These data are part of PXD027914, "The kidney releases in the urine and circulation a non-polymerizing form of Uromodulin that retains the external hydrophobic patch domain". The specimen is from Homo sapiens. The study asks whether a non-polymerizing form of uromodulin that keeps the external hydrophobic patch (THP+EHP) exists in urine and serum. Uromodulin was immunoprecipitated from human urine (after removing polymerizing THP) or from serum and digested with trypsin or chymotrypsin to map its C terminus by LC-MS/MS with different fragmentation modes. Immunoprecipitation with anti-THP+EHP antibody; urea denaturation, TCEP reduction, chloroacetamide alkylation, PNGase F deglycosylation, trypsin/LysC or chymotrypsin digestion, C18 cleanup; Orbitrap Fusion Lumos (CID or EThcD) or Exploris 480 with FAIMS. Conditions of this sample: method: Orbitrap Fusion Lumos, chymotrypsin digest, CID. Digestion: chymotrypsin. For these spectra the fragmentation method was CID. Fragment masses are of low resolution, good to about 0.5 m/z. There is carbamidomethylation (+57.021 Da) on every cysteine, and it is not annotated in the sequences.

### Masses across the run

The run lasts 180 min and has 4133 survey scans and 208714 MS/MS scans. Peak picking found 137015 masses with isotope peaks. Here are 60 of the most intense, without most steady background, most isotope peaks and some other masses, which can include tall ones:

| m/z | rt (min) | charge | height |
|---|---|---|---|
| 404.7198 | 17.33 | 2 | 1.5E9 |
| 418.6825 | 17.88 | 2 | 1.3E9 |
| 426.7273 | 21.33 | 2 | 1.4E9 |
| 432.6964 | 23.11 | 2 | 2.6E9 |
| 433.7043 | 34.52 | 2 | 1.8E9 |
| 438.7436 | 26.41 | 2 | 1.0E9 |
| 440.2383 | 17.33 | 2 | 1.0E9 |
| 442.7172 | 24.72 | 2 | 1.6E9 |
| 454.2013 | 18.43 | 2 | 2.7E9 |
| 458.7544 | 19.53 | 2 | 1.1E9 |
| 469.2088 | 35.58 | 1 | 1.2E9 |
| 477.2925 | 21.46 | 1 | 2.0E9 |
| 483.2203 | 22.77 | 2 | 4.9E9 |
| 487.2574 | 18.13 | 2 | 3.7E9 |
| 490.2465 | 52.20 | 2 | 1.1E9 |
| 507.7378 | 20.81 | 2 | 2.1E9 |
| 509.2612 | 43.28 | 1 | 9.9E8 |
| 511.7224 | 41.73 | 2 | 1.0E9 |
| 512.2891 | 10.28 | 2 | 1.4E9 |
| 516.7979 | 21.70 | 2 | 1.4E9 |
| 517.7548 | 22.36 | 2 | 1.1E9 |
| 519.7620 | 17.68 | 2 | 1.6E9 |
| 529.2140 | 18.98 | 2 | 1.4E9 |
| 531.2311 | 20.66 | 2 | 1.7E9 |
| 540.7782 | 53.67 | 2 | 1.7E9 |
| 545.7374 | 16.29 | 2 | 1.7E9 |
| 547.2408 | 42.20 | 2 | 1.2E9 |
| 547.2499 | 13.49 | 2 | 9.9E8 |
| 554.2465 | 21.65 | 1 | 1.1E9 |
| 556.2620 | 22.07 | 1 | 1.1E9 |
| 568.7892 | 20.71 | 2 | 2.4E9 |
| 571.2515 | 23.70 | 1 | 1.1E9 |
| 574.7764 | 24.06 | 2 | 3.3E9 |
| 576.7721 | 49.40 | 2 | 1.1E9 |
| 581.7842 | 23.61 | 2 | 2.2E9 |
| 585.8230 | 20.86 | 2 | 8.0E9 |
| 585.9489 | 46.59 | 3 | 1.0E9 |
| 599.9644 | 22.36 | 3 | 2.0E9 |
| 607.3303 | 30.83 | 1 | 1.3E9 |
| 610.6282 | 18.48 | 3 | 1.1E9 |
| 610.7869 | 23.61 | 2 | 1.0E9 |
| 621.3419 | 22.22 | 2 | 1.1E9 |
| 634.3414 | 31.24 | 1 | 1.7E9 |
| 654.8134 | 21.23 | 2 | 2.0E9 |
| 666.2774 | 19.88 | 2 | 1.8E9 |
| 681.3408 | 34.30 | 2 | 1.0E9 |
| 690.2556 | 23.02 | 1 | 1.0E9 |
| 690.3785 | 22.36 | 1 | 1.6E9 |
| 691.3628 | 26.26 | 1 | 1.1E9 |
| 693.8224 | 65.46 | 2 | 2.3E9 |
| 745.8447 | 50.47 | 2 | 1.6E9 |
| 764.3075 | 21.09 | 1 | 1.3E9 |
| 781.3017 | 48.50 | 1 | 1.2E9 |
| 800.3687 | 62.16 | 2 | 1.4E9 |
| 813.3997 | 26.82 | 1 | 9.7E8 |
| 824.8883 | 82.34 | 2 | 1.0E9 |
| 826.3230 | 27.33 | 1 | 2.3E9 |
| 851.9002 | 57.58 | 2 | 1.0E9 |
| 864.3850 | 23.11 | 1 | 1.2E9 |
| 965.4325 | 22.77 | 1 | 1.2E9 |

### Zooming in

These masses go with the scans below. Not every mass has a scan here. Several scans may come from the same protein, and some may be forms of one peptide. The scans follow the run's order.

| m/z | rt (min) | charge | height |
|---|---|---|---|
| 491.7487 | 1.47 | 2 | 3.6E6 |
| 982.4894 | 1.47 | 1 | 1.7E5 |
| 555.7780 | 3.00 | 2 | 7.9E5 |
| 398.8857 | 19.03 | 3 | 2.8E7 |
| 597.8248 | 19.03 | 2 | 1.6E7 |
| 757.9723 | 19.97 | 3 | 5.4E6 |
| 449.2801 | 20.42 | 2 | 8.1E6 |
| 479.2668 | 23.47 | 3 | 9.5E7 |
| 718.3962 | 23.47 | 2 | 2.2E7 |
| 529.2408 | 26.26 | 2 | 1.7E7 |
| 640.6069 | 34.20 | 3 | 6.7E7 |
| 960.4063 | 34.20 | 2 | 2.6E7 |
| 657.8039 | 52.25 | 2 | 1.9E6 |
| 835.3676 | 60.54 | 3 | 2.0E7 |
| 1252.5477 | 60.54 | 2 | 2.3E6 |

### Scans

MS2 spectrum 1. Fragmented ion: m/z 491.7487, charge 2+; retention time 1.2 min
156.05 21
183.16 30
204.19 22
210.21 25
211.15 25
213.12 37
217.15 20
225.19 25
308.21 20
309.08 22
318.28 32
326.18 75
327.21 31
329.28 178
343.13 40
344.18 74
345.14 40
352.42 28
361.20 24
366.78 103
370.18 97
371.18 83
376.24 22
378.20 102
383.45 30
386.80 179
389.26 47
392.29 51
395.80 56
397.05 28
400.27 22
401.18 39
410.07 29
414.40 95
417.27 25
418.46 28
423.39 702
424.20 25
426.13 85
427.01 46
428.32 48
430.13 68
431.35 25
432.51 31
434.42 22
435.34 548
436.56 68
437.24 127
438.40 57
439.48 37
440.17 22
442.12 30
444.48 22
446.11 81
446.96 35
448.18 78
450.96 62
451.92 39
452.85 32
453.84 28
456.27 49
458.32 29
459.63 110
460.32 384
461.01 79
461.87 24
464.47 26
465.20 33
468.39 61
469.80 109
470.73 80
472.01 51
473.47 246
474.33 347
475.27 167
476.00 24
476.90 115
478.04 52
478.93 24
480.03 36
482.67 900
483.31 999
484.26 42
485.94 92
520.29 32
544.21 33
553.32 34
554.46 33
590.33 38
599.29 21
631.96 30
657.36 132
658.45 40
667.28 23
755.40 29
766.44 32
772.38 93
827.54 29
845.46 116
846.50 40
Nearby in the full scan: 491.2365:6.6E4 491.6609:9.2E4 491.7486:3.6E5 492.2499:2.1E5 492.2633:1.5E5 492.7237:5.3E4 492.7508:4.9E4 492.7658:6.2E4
Candidate: LPDGKRCH
Confidence: almost certain
From: Pro-epidermal growth factor (EGF, P01133)
Peak annotations: 482.67 [precursor-H2O(2+)] | 435.34 [y7(2+)] | 386.80 [y6(2+)] | 329.28 [y5(2+)] | 657.36 [y5] | 414.40 [b7(2+)] | 772.38 [y6] | 326.18 [b3] | 658.45 [y5 13C] | 183.16 [a2] | 827.54 [b7] | 211.15 [b2] | 156.05 [y1] | 308.21 [b3-H2O]

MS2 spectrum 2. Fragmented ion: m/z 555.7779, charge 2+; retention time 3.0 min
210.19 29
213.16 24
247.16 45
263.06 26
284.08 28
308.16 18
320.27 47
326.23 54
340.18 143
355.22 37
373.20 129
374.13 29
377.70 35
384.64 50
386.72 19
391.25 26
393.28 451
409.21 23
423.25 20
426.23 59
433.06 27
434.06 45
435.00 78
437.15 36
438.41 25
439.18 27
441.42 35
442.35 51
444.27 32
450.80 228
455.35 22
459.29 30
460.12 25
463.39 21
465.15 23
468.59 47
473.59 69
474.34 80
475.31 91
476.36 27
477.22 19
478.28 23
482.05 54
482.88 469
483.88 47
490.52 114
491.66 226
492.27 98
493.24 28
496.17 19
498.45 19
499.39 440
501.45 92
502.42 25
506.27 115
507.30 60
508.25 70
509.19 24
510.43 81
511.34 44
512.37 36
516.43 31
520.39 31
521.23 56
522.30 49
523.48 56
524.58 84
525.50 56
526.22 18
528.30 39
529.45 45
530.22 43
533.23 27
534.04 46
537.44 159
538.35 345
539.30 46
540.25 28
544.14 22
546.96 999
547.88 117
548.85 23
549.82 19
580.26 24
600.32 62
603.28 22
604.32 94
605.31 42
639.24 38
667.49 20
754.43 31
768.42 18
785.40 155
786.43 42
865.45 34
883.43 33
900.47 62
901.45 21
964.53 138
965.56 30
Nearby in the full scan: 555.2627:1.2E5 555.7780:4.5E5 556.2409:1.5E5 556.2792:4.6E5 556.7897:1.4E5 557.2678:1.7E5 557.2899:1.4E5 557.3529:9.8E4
Relative to scan 1, the neutral mass is about 128.06 Da heavier. Recurring here: scan 1's b3. Shifted by that mass, divided by the ion's charge: that scan's y1 to 284.08 (y2 here), y5 to 785.40 (y6 here), y5(2+) to 393.28 (y6(2+) here), y6 to 900.47 (y7 here), y6(2+) to 450.80 (y7(2+) here).
Candidate: LPDGKRCHQ
Confidence: almost certain
From: Pro-epidermal growth factor (EGF, P01133)
Peak annotations: 546.96 [precursor-H2O(2+)] | 482.88 [b8(2+)] | 393.28 [y6(2+)] | 499.39 [y8(2+)] | 450.80 [y7(2+)] | 785.40 [y6] | 964.53 [b8] | 490.52 [y8-H2O(2+)] | 600.32 [y4] | 900.47 [y7] | 326.23 [b3] | 786.43 [y6 13C] | 444.27 [y3] | 965.56 [b8 13C] | 284.08 [y2] | 901.45 [y7 13C] | 667.49 [b6] | 308.16 [b3-H2O]

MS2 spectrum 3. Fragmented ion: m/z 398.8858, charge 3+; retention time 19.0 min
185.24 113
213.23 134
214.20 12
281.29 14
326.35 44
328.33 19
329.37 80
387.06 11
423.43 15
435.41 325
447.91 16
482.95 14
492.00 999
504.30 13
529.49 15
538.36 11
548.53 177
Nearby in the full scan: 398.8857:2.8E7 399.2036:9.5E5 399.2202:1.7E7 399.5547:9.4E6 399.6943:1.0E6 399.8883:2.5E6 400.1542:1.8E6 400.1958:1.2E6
Candidate: VLLPDGKRCH
Confidence: almost certain
From: Pro-epidermal growth factor (EGF, P01133)
Peak annotations: 492.00 [y8(2+)] | 435.41 [y7(2+)] | 548.53 [y9(2+)] | 213.23 [b2] | 185.24 [a2] | 329.37 [y5(2+)] | 326.35 [b3]

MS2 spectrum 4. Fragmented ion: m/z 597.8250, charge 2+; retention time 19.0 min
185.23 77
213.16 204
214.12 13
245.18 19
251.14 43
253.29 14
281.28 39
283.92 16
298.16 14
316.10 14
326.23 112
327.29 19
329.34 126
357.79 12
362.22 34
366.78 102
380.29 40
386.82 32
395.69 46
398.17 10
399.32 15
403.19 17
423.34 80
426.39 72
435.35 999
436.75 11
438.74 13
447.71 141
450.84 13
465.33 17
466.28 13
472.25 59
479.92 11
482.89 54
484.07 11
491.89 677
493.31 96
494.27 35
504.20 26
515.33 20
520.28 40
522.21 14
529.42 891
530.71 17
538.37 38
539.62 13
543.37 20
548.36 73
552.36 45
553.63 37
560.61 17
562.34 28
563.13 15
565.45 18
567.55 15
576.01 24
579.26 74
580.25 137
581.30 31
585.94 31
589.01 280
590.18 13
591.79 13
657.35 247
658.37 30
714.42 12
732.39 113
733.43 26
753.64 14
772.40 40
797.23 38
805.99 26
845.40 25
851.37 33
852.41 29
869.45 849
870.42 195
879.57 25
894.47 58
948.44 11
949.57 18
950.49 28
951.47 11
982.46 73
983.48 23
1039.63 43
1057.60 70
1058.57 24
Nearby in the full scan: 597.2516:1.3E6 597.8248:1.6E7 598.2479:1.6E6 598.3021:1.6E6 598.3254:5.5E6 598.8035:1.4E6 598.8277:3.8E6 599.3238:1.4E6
The same neutral mass as scan 3, at another charge and at about the same time. Shared peaks include that scan's b2, b3, y5(2+), y7(2+), y8(2+) and y9(2+).
Candidate: VLLPDGKRCH
Confidence: almost certain
From: Pro-epidermal growth factor (EGF, P01133)
Peak annotations: 435.35 [y7(2+)] | 869.45 [y7] | 491.89 [y8(2+)] | 589.01 [precursor-H2O(2+)] | 657.35 [y5] | 213.16 [b2] | 870.42 [y7 13C] | 329.34 [y5(2+)] | 326.23 [b3] | 423.34 [b4] | 185.23 [a2] | 548.36 [y9(2+)] | 982.46 [y8] | 472.25 [y3] | 1039.63 [b9] | 772.40 [y6] | 520.28 [b5-H2O] | 538.37 [b5] | 851.37 [y7-H2O] | 386.82 [y6(2+)] | 658.37 [y5 13C] | 879.57 [b8] | 983.48 [y8 13C]

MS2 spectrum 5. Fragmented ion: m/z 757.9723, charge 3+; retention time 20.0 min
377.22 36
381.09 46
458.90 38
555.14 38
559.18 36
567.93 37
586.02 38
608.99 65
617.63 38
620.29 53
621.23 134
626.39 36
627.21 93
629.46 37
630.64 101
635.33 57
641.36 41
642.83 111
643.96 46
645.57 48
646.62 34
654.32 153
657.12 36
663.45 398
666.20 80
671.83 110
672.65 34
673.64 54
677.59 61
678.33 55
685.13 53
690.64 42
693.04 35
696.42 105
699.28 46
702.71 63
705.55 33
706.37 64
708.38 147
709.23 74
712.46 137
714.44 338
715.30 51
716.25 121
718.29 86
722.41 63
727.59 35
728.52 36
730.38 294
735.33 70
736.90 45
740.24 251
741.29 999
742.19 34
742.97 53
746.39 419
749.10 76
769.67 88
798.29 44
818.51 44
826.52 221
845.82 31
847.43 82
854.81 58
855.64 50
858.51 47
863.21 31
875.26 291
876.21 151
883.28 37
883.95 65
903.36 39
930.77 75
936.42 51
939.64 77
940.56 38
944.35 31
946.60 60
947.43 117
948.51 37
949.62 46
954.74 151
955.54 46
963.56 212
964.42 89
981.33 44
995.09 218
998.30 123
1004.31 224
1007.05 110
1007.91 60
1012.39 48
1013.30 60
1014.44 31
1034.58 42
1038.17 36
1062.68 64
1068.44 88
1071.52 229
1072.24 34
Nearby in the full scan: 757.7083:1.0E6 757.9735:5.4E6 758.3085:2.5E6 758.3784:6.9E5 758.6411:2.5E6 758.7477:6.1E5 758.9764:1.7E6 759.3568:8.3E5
Candidate: ERDGKTCSGCSSPDNGGCSQL
Confidence: almost certain
From: Pro-epidermal growth factor (EGF, P01133)
Peak annotations: 663.45 [b12(2+)] | 714.44 [b20(3+)] | 826.52 [b15(2+)] | 963.56 [b18(2+)] | 654.32 [b12-H2O(2+)] | 621.23 [y6] | 947.43 [y9] | 642.83 [b18(3+)] | 1007.05 [b19(2+)] | 671.83 [b19(3+)] | 769.67 [b14(2+)] | 718.29 [y7-NH3] | 847.43 [b7] | 735.33 [y7] | 948.51 [y9 13C]

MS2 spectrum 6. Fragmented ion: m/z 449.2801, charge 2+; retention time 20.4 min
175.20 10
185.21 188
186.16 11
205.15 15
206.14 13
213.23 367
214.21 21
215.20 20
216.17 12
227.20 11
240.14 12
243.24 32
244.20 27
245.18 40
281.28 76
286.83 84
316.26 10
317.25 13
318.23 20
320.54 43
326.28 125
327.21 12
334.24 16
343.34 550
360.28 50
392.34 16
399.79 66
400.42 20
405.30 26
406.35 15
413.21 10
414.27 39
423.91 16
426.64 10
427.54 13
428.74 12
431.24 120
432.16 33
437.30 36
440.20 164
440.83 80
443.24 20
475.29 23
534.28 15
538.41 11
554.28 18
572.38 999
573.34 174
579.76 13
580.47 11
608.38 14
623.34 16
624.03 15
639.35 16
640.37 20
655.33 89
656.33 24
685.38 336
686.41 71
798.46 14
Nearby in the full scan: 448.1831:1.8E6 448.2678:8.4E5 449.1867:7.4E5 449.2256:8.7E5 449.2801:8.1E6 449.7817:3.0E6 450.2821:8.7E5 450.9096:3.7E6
Against scan 4, this peptide measures about 297.09 Da lighter. The peaks in common include scan 4's b2 and b3. Moved by the same mass, divided by the ion's charge: that scan's y5 to 360.28 (y3 here), y6 to 475.29 (y4 here), y7 to 572.38 (y5 here), y7(2+) to 286.83 (y5(2+) here), y8 to 685.38 (y6 here).
Candidate: VLLPDGKR
Confidence: almost certain
From: Pro-epidermal growth factor (EGF, P01133)
Peak annotations: 572.38 [y5] | 343.34 [y6(2+)] | 213.23 [b2] | 685.38 [y6] | 185.21 [a2] | 573.34 [y5 13C] | 440.20 [precursor-H2O(2+)] | 326.28 [b3] | 286.83 [y5(2+)] | 686.41 [y6 13C] | 399.79 [y7(2+)] | 360.28 [y3] | 405.30 [b4-H2O] | 475.29 [y4]

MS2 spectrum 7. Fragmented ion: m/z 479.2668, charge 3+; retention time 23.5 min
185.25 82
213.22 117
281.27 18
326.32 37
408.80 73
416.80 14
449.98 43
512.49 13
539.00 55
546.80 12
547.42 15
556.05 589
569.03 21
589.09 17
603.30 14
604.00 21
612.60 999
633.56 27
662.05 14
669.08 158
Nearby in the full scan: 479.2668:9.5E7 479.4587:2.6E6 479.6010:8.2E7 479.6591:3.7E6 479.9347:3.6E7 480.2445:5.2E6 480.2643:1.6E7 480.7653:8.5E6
Relative to scan 3, this peptide measures about 241.14 Da heavier. Shared peaks include that scan's b2 and b3. Shifted by that mass, divided by the ion's charge: that scan's y5(2+) to 449.98 (y7(2+) here), y7(2+) to 556.05 (y9(2+) here), y8(2+) to 612.60 (y10(2+) here), y9(2+) to 669.08 (y11(2+) here).
Candidate: VLLPDGKRCHQL
Confidence: highly likely
From: Pro-epidermal growth factor (EGF, P01133)
Peak annotations: 612.60 [y10(2+)] | 556.05 [y9(2+)] | 669.08 [y11(2+)] | 213.22 [b2] | 185.25 [a2] | 408.80 [y10(3+)] | 449.98 [y7(2+)] | 326.32 [b3]

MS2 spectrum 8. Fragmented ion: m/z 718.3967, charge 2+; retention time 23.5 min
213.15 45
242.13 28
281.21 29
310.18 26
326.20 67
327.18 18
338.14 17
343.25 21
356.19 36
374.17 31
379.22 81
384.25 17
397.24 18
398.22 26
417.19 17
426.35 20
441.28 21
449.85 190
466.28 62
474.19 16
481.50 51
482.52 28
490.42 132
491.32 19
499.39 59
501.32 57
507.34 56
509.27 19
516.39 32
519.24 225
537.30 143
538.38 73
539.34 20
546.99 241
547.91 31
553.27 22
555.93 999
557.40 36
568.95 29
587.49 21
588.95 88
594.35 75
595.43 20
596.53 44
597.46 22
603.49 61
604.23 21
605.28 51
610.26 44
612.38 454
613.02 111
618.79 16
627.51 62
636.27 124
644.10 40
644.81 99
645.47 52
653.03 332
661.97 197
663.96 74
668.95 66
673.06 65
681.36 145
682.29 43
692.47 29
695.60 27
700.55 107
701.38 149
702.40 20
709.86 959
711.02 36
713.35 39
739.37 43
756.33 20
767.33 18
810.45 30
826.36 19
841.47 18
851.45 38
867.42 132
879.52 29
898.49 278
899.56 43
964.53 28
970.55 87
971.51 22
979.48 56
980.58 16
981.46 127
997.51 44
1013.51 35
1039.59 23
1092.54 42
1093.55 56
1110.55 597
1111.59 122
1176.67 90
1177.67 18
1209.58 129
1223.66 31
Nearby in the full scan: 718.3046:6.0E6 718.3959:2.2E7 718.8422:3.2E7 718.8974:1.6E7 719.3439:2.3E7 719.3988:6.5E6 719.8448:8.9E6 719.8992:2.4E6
The same neutral mass as scan 7, at another charge and at about the same time. Recurring here: that scan's b2, b3, y7(2+), y9(2+) and y10(2+).
Candidate: VLLPDGKRCHQL
Confidence: almost certain
From: Pro-epidermal growth factor (EGF, P01133)
Peak annotations: 555.93 [y9(2+)] | 709.86 [precursor-H2O(2+)] | 1110.55 [y9] | 612.38 [y10(2+)] | 653.03 [b11(2+)] | 898.49 [y7] | 546.99 [y9-H2O(2+)] | 449.85 [y7(2+)] | 1111.59 [y9 13C] | 1176.67 [b10] | 588.95 [b10(2+)] | 379.22 [y3-H2O] | 326.20 [b3] | 1093.55 [y9-NH3] | 213.15 [b2] | 899.56 [y7 13C] | 1092.54 [y9-H2O] | 713.35 [y5] | 557.40 [y4] | 1013.51 [y8] | 1223.66 [y10] | 879.52 [b8] | 242.13 [y2-H2O] | 1039.59 [b9] | 1177.67 [b10 13C] | 397.24 [y3]

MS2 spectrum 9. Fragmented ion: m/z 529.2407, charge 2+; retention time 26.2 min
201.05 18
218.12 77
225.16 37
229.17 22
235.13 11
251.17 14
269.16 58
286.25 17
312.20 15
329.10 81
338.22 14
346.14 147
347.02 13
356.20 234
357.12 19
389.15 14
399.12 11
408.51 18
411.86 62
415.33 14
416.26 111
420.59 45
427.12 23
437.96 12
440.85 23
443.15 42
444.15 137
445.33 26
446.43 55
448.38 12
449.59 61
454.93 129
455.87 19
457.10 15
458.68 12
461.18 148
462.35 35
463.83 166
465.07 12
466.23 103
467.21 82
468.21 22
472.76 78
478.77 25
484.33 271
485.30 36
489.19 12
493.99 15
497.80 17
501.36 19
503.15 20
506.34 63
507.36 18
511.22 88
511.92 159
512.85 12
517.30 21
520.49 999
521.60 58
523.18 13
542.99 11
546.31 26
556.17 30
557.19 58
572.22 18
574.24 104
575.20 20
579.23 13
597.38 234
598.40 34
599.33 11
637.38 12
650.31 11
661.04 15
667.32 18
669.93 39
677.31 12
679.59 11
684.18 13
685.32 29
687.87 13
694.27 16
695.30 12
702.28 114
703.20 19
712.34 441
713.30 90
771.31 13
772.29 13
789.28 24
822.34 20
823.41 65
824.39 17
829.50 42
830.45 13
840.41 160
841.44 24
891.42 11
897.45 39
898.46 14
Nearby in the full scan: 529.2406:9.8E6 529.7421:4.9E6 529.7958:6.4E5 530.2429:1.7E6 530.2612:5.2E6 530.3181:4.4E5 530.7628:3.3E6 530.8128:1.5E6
Candidate: CGQDLQSHL
Confidence: almost certain
From: Pro-epidermal growth factor (EGF, P01133)
Peak annotations: 520.49 [precursor-H2O(2+)] | 712.34 [y6] | 484.33 [y4] | 597.38 [y5] | 356.20 [y3] | 463.83 [b8(2+)] | 840.41 [y7] | 461.18 [b4] | 346.14 [b3] | 444.15 [b4-NH3] | 702.28 [b6] | 574.24 [b5] | 466.23 [y4-H2O] | 713.30 [y6 13C] | 329.10 [b3-NH3] | 218.12 [b2] | 823.41 [y7-NH3] | 269.16 [y2] | 557.19 [b5-NH3] | 443.15 [b4-H2O] | 897.45 [y8] | 485.30 [y4 13C] | 462.35 [b4 13C] | 598.40 [y5 13C] | 556.17 [b5-H2O] | 685.32 [b6-NH3] | 445.33 [b4-NH3 13C] | 789.28 [b7] | 841.44 [y7 13C] | 822.34 [y7-H2O] | 575.20 [b5 13C] | 357.12 [y3 13C] | 703.20 [b6 13C] | 824.39 [y7-NH3 13C] | 898.46 [y8 13C]

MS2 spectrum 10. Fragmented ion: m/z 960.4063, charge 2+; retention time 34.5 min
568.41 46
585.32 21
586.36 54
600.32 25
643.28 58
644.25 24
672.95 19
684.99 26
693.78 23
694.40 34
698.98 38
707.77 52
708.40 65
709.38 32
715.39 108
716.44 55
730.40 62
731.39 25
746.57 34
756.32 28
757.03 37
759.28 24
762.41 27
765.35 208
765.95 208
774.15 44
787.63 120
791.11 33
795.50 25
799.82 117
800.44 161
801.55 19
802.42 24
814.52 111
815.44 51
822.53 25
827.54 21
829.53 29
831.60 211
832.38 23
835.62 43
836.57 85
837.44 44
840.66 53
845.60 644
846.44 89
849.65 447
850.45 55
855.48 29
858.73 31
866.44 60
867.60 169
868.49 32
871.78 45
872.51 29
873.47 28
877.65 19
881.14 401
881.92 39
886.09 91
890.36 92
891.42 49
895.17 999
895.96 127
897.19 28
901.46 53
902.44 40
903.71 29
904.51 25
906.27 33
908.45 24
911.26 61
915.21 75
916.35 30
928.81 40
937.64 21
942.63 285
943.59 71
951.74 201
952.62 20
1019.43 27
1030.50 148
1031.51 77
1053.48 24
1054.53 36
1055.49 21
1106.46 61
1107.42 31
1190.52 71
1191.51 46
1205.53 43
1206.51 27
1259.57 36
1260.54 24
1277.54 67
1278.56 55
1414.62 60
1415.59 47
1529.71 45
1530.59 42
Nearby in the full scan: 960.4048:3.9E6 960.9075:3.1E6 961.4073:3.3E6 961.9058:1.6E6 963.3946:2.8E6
Candidate: VSCPRN[+0.9840]VSECSHDCVL
Confidence: almost certain
From: Pro-epidermal growth factor (EGF, P01133)
Peak annotations: 895.17 [b15(2+)] | 845.60 [b14(2+)] | 765.35 [b13(2+)] | 951.74 [precursor-H2O(2+)] | 867.60 [y14(2+)] | 1030.50 [b9] | 787.63 [y13(2+)] | 814.52 [b7] | 715.39 [b6] | 890.36 [y7] | 1031.51 [b9 13C] | 1190.52 [b10] | 1277.54 [b11] | 730.40 [y6] | 1106.46 [y9] | 1414.62 [b12] | 643.28 [y5] | 716.44 [b6 13C] | 1278.56 [b11 13C] | 901.46 [b8] | 815.44 [b7 13C] | 891.42 [y7 13C] | 1415.59 [b12 13C] | 1191.51 [b10 13C] | 1529.71 [b13] | 1205.53 [y10] | 1530.59 [b13 13C] | 1259.57 [b11-H2O] | 1107.42 [y9 13C] | 1206.51 [y10 13C] | 1019.43 [y8] | 600.32 [b5] | 731.39 [y6 13C] | 644.25 [y5 13C]

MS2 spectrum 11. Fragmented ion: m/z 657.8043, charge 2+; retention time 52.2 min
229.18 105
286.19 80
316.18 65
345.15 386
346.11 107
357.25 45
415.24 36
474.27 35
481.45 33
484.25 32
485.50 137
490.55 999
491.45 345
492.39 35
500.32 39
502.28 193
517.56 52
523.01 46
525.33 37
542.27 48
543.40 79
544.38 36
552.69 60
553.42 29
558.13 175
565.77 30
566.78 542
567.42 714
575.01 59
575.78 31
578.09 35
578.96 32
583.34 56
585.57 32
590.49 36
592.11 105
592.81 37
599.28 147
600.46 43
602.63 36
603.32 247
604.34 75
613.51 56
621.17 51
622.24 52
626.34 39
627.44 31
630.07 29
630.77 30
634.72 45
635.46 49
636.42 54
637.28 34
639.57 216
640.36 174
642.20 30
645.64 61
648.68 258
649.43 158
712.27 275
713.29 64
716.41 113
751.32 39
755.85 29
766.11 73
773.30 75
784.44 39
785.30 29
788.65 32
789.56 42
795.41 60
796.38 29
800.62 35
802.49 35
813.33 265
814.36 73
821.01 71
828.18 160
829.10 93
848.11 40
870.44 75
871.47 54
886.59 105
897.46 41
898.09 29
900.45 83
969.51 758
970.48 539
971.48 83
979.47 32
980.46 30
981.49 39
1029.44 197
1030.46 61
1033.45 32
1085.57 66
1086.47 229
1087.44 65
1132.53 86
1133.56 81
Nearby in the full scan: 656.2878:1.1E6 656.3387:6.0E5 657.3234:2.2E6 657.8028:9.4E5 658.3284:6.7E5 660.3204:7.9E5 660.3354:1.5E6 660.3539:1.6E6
Candidate: SHDCVLTSEGPL
Confidence: almost certain
From: Pro-epidermal growth factor (EGF, P01133)
Peak annotations: 712.27 [b6] | 813.33 [b7] | 648.68 [precursor-H2O(2+)] | 603.32 [y6] | 1086.47 [b10] | 1029.44 [b9] | 502.28 [y5] | 599.28 [b5] | 716.41 [y7] | 229.18 [y2] | 900.45 [b8] | 286.19 [y3] | 604.34 [y6 13C] | 814.36 [b7 13C] | 1087.44 [b10 13C] | 713.29 [b6 13C] | 1030.46 [b9 13C] | 795.41 [b7-H2O] | 600.46 [b5 13C] | 500.32 [b4] | 415.24 [y4] | 484.25 [y5-H2O] | 796.38 [b7-H2O 13C]

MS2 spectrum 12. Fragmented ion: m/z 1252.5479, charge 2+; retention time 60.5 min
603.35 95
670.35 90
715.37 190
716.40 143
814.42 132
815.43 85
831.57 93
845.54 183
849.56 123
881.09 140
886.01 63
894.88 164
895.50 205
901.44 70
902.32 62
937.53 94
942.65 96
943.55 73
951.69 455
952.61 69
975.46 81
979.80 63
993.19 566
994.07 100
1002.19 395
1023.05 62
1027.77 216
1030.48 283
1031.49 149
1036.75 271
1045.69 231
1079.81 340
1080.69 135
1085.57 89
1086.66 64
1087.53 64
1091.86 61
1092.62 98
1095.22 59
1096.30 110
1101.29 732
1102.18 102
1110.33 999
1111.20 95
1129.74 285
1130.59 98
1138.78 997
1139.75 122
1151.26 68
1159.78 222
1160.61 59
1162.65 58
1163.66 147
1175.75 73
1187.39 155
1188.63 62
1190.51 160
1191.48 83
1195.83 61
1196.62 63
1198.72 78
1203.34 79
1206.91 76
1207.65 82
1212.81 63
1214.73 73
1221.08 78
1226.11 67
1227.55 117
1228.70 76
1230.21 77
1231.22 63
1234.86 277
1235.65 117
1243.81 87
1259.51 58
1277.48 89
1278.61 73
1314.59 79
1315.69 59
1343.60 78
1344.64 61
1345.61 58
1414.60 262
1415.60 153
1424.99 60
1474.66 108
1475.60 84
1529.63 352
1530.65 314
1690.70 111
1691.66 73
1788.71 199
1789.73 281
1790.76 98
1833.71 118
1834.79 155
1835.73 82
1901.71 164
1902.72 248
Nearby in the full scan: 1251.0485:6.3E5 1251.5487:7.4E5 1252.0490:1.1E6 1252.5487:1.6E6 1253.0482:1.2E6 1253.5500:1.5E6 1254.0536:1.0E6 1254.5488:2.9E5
Against scan 10, the neutral mass is about 584.28 Da heavier. The peaks in common include scan 10's b6, b7, b8, b9, b10, b11, b12 and b13. Shifted by that mass: scan 10's y5 to 1227.55 (y11 here), y6 to 1314.59 (y12 here), y7 to 1474.66 (y13 here), y9 to 1690.70 (y15 here), y10 to 1789.73 (y16 here).
Candidate: VSCPRN[+0.9840]VSECSHDCVLTSEGPL
Confidence: almost certain
From: Pro-epidermal growth factor (EGF, P01133)
Peak annotations: 1110.33 [b19(2+)] | 1138.78 [b20(2+)] | 951.69 [b16(2+)] | 1002.19 [b17(2+)] | 1529.63 [b13] | 1079.81 [y19(2+)] | 1530.65 [b13 13C] | 1030.48 [b9] | 1789.73 [y16] | 1414.60 [b12] | 1045.69 [b18(2+)] | 1159.78 [y20(2+)] | 895.50 [y16(2+)] | 1788.71 [b15] | 715.37 [b6] | 1901.71 [b16] | 1190.51 [b10] | 1415.60 [b12 13C] | 1031.49 [b9 13C] | 716.40 [y7] | 814.42 [b7] | 1227.55 [y11] | 1690.70 [y15] | 1474.66 [y13] | 1790.76 [y16 13C] | 603.35 [y6] | 1277.48 [b11] | 1243.81 [precursor-H2O(2+)] | 815.43 [y8] | 1475.60 [y13 13C] | 1191.48 [b10 13C] | 975.46 [y9] | 1314.59 [y12] | 1228.70 [y11 13C] | 1691.66 [y15 13C] | 1278.61 [b11 13C] | 901.44 [b8] | 1315.69 [y12 13C] | 1162.65 [a10] | 1259.51 [b11-H2O]

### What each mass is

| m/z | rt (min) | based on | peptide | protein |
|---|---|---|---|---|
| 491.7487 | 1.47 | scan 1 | LPDGKRCH | EGF |
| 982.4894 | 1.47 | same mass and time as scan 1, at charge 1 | LPDGKRCH | EGF |
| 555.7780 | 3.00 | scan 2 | LPDGKRCHQ | EGF |
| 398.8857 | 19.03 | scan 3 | VLLPDGKRCH | EGF |
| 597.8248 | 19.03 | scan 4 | VLLPDGKRCH | EGF |
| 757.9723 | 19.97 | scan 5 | ERDGKTCSGCSSPDNGGCSQL | EGF |
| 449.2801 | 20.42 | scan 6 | VLLPDGKR | EGF |
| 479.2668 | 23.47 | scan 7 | VLLPDGKRCHQL | EGF |
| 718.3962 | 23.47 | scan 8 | VLLPDGKRCHQL | EGF |
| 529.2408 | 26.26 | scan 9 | CGQDLQSHL | EGF |
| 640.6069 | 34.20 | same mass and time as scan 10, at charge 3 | VSCPRN[+0.9840]VSECSHDCVL | EGF |
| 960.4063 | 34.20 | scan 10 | VSCPRN[+0.9840]VSECSHDCVL | EGF |
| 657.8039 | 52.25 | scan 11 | SHDCVLTSEGPL | EGF |
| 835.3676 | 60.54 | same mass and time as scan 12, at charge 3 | VSCPRN[+0.9840]VSECSHDCVLTSEGPL | EGF |
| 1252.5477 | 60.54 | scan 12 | VSCPRN[+0.9840]VSECSHDCVLTSEGPL | EGF |

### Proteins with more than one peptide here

- Scans 1, 2, 3, 4, 5, 6, 7, 8, 9, 10, 11 and 12: 10 peptides of Pro-epidermal growth factor (EGF, P01133). These scans cover residues 330-338, 387-420 and 430-450 of its 1207 residues.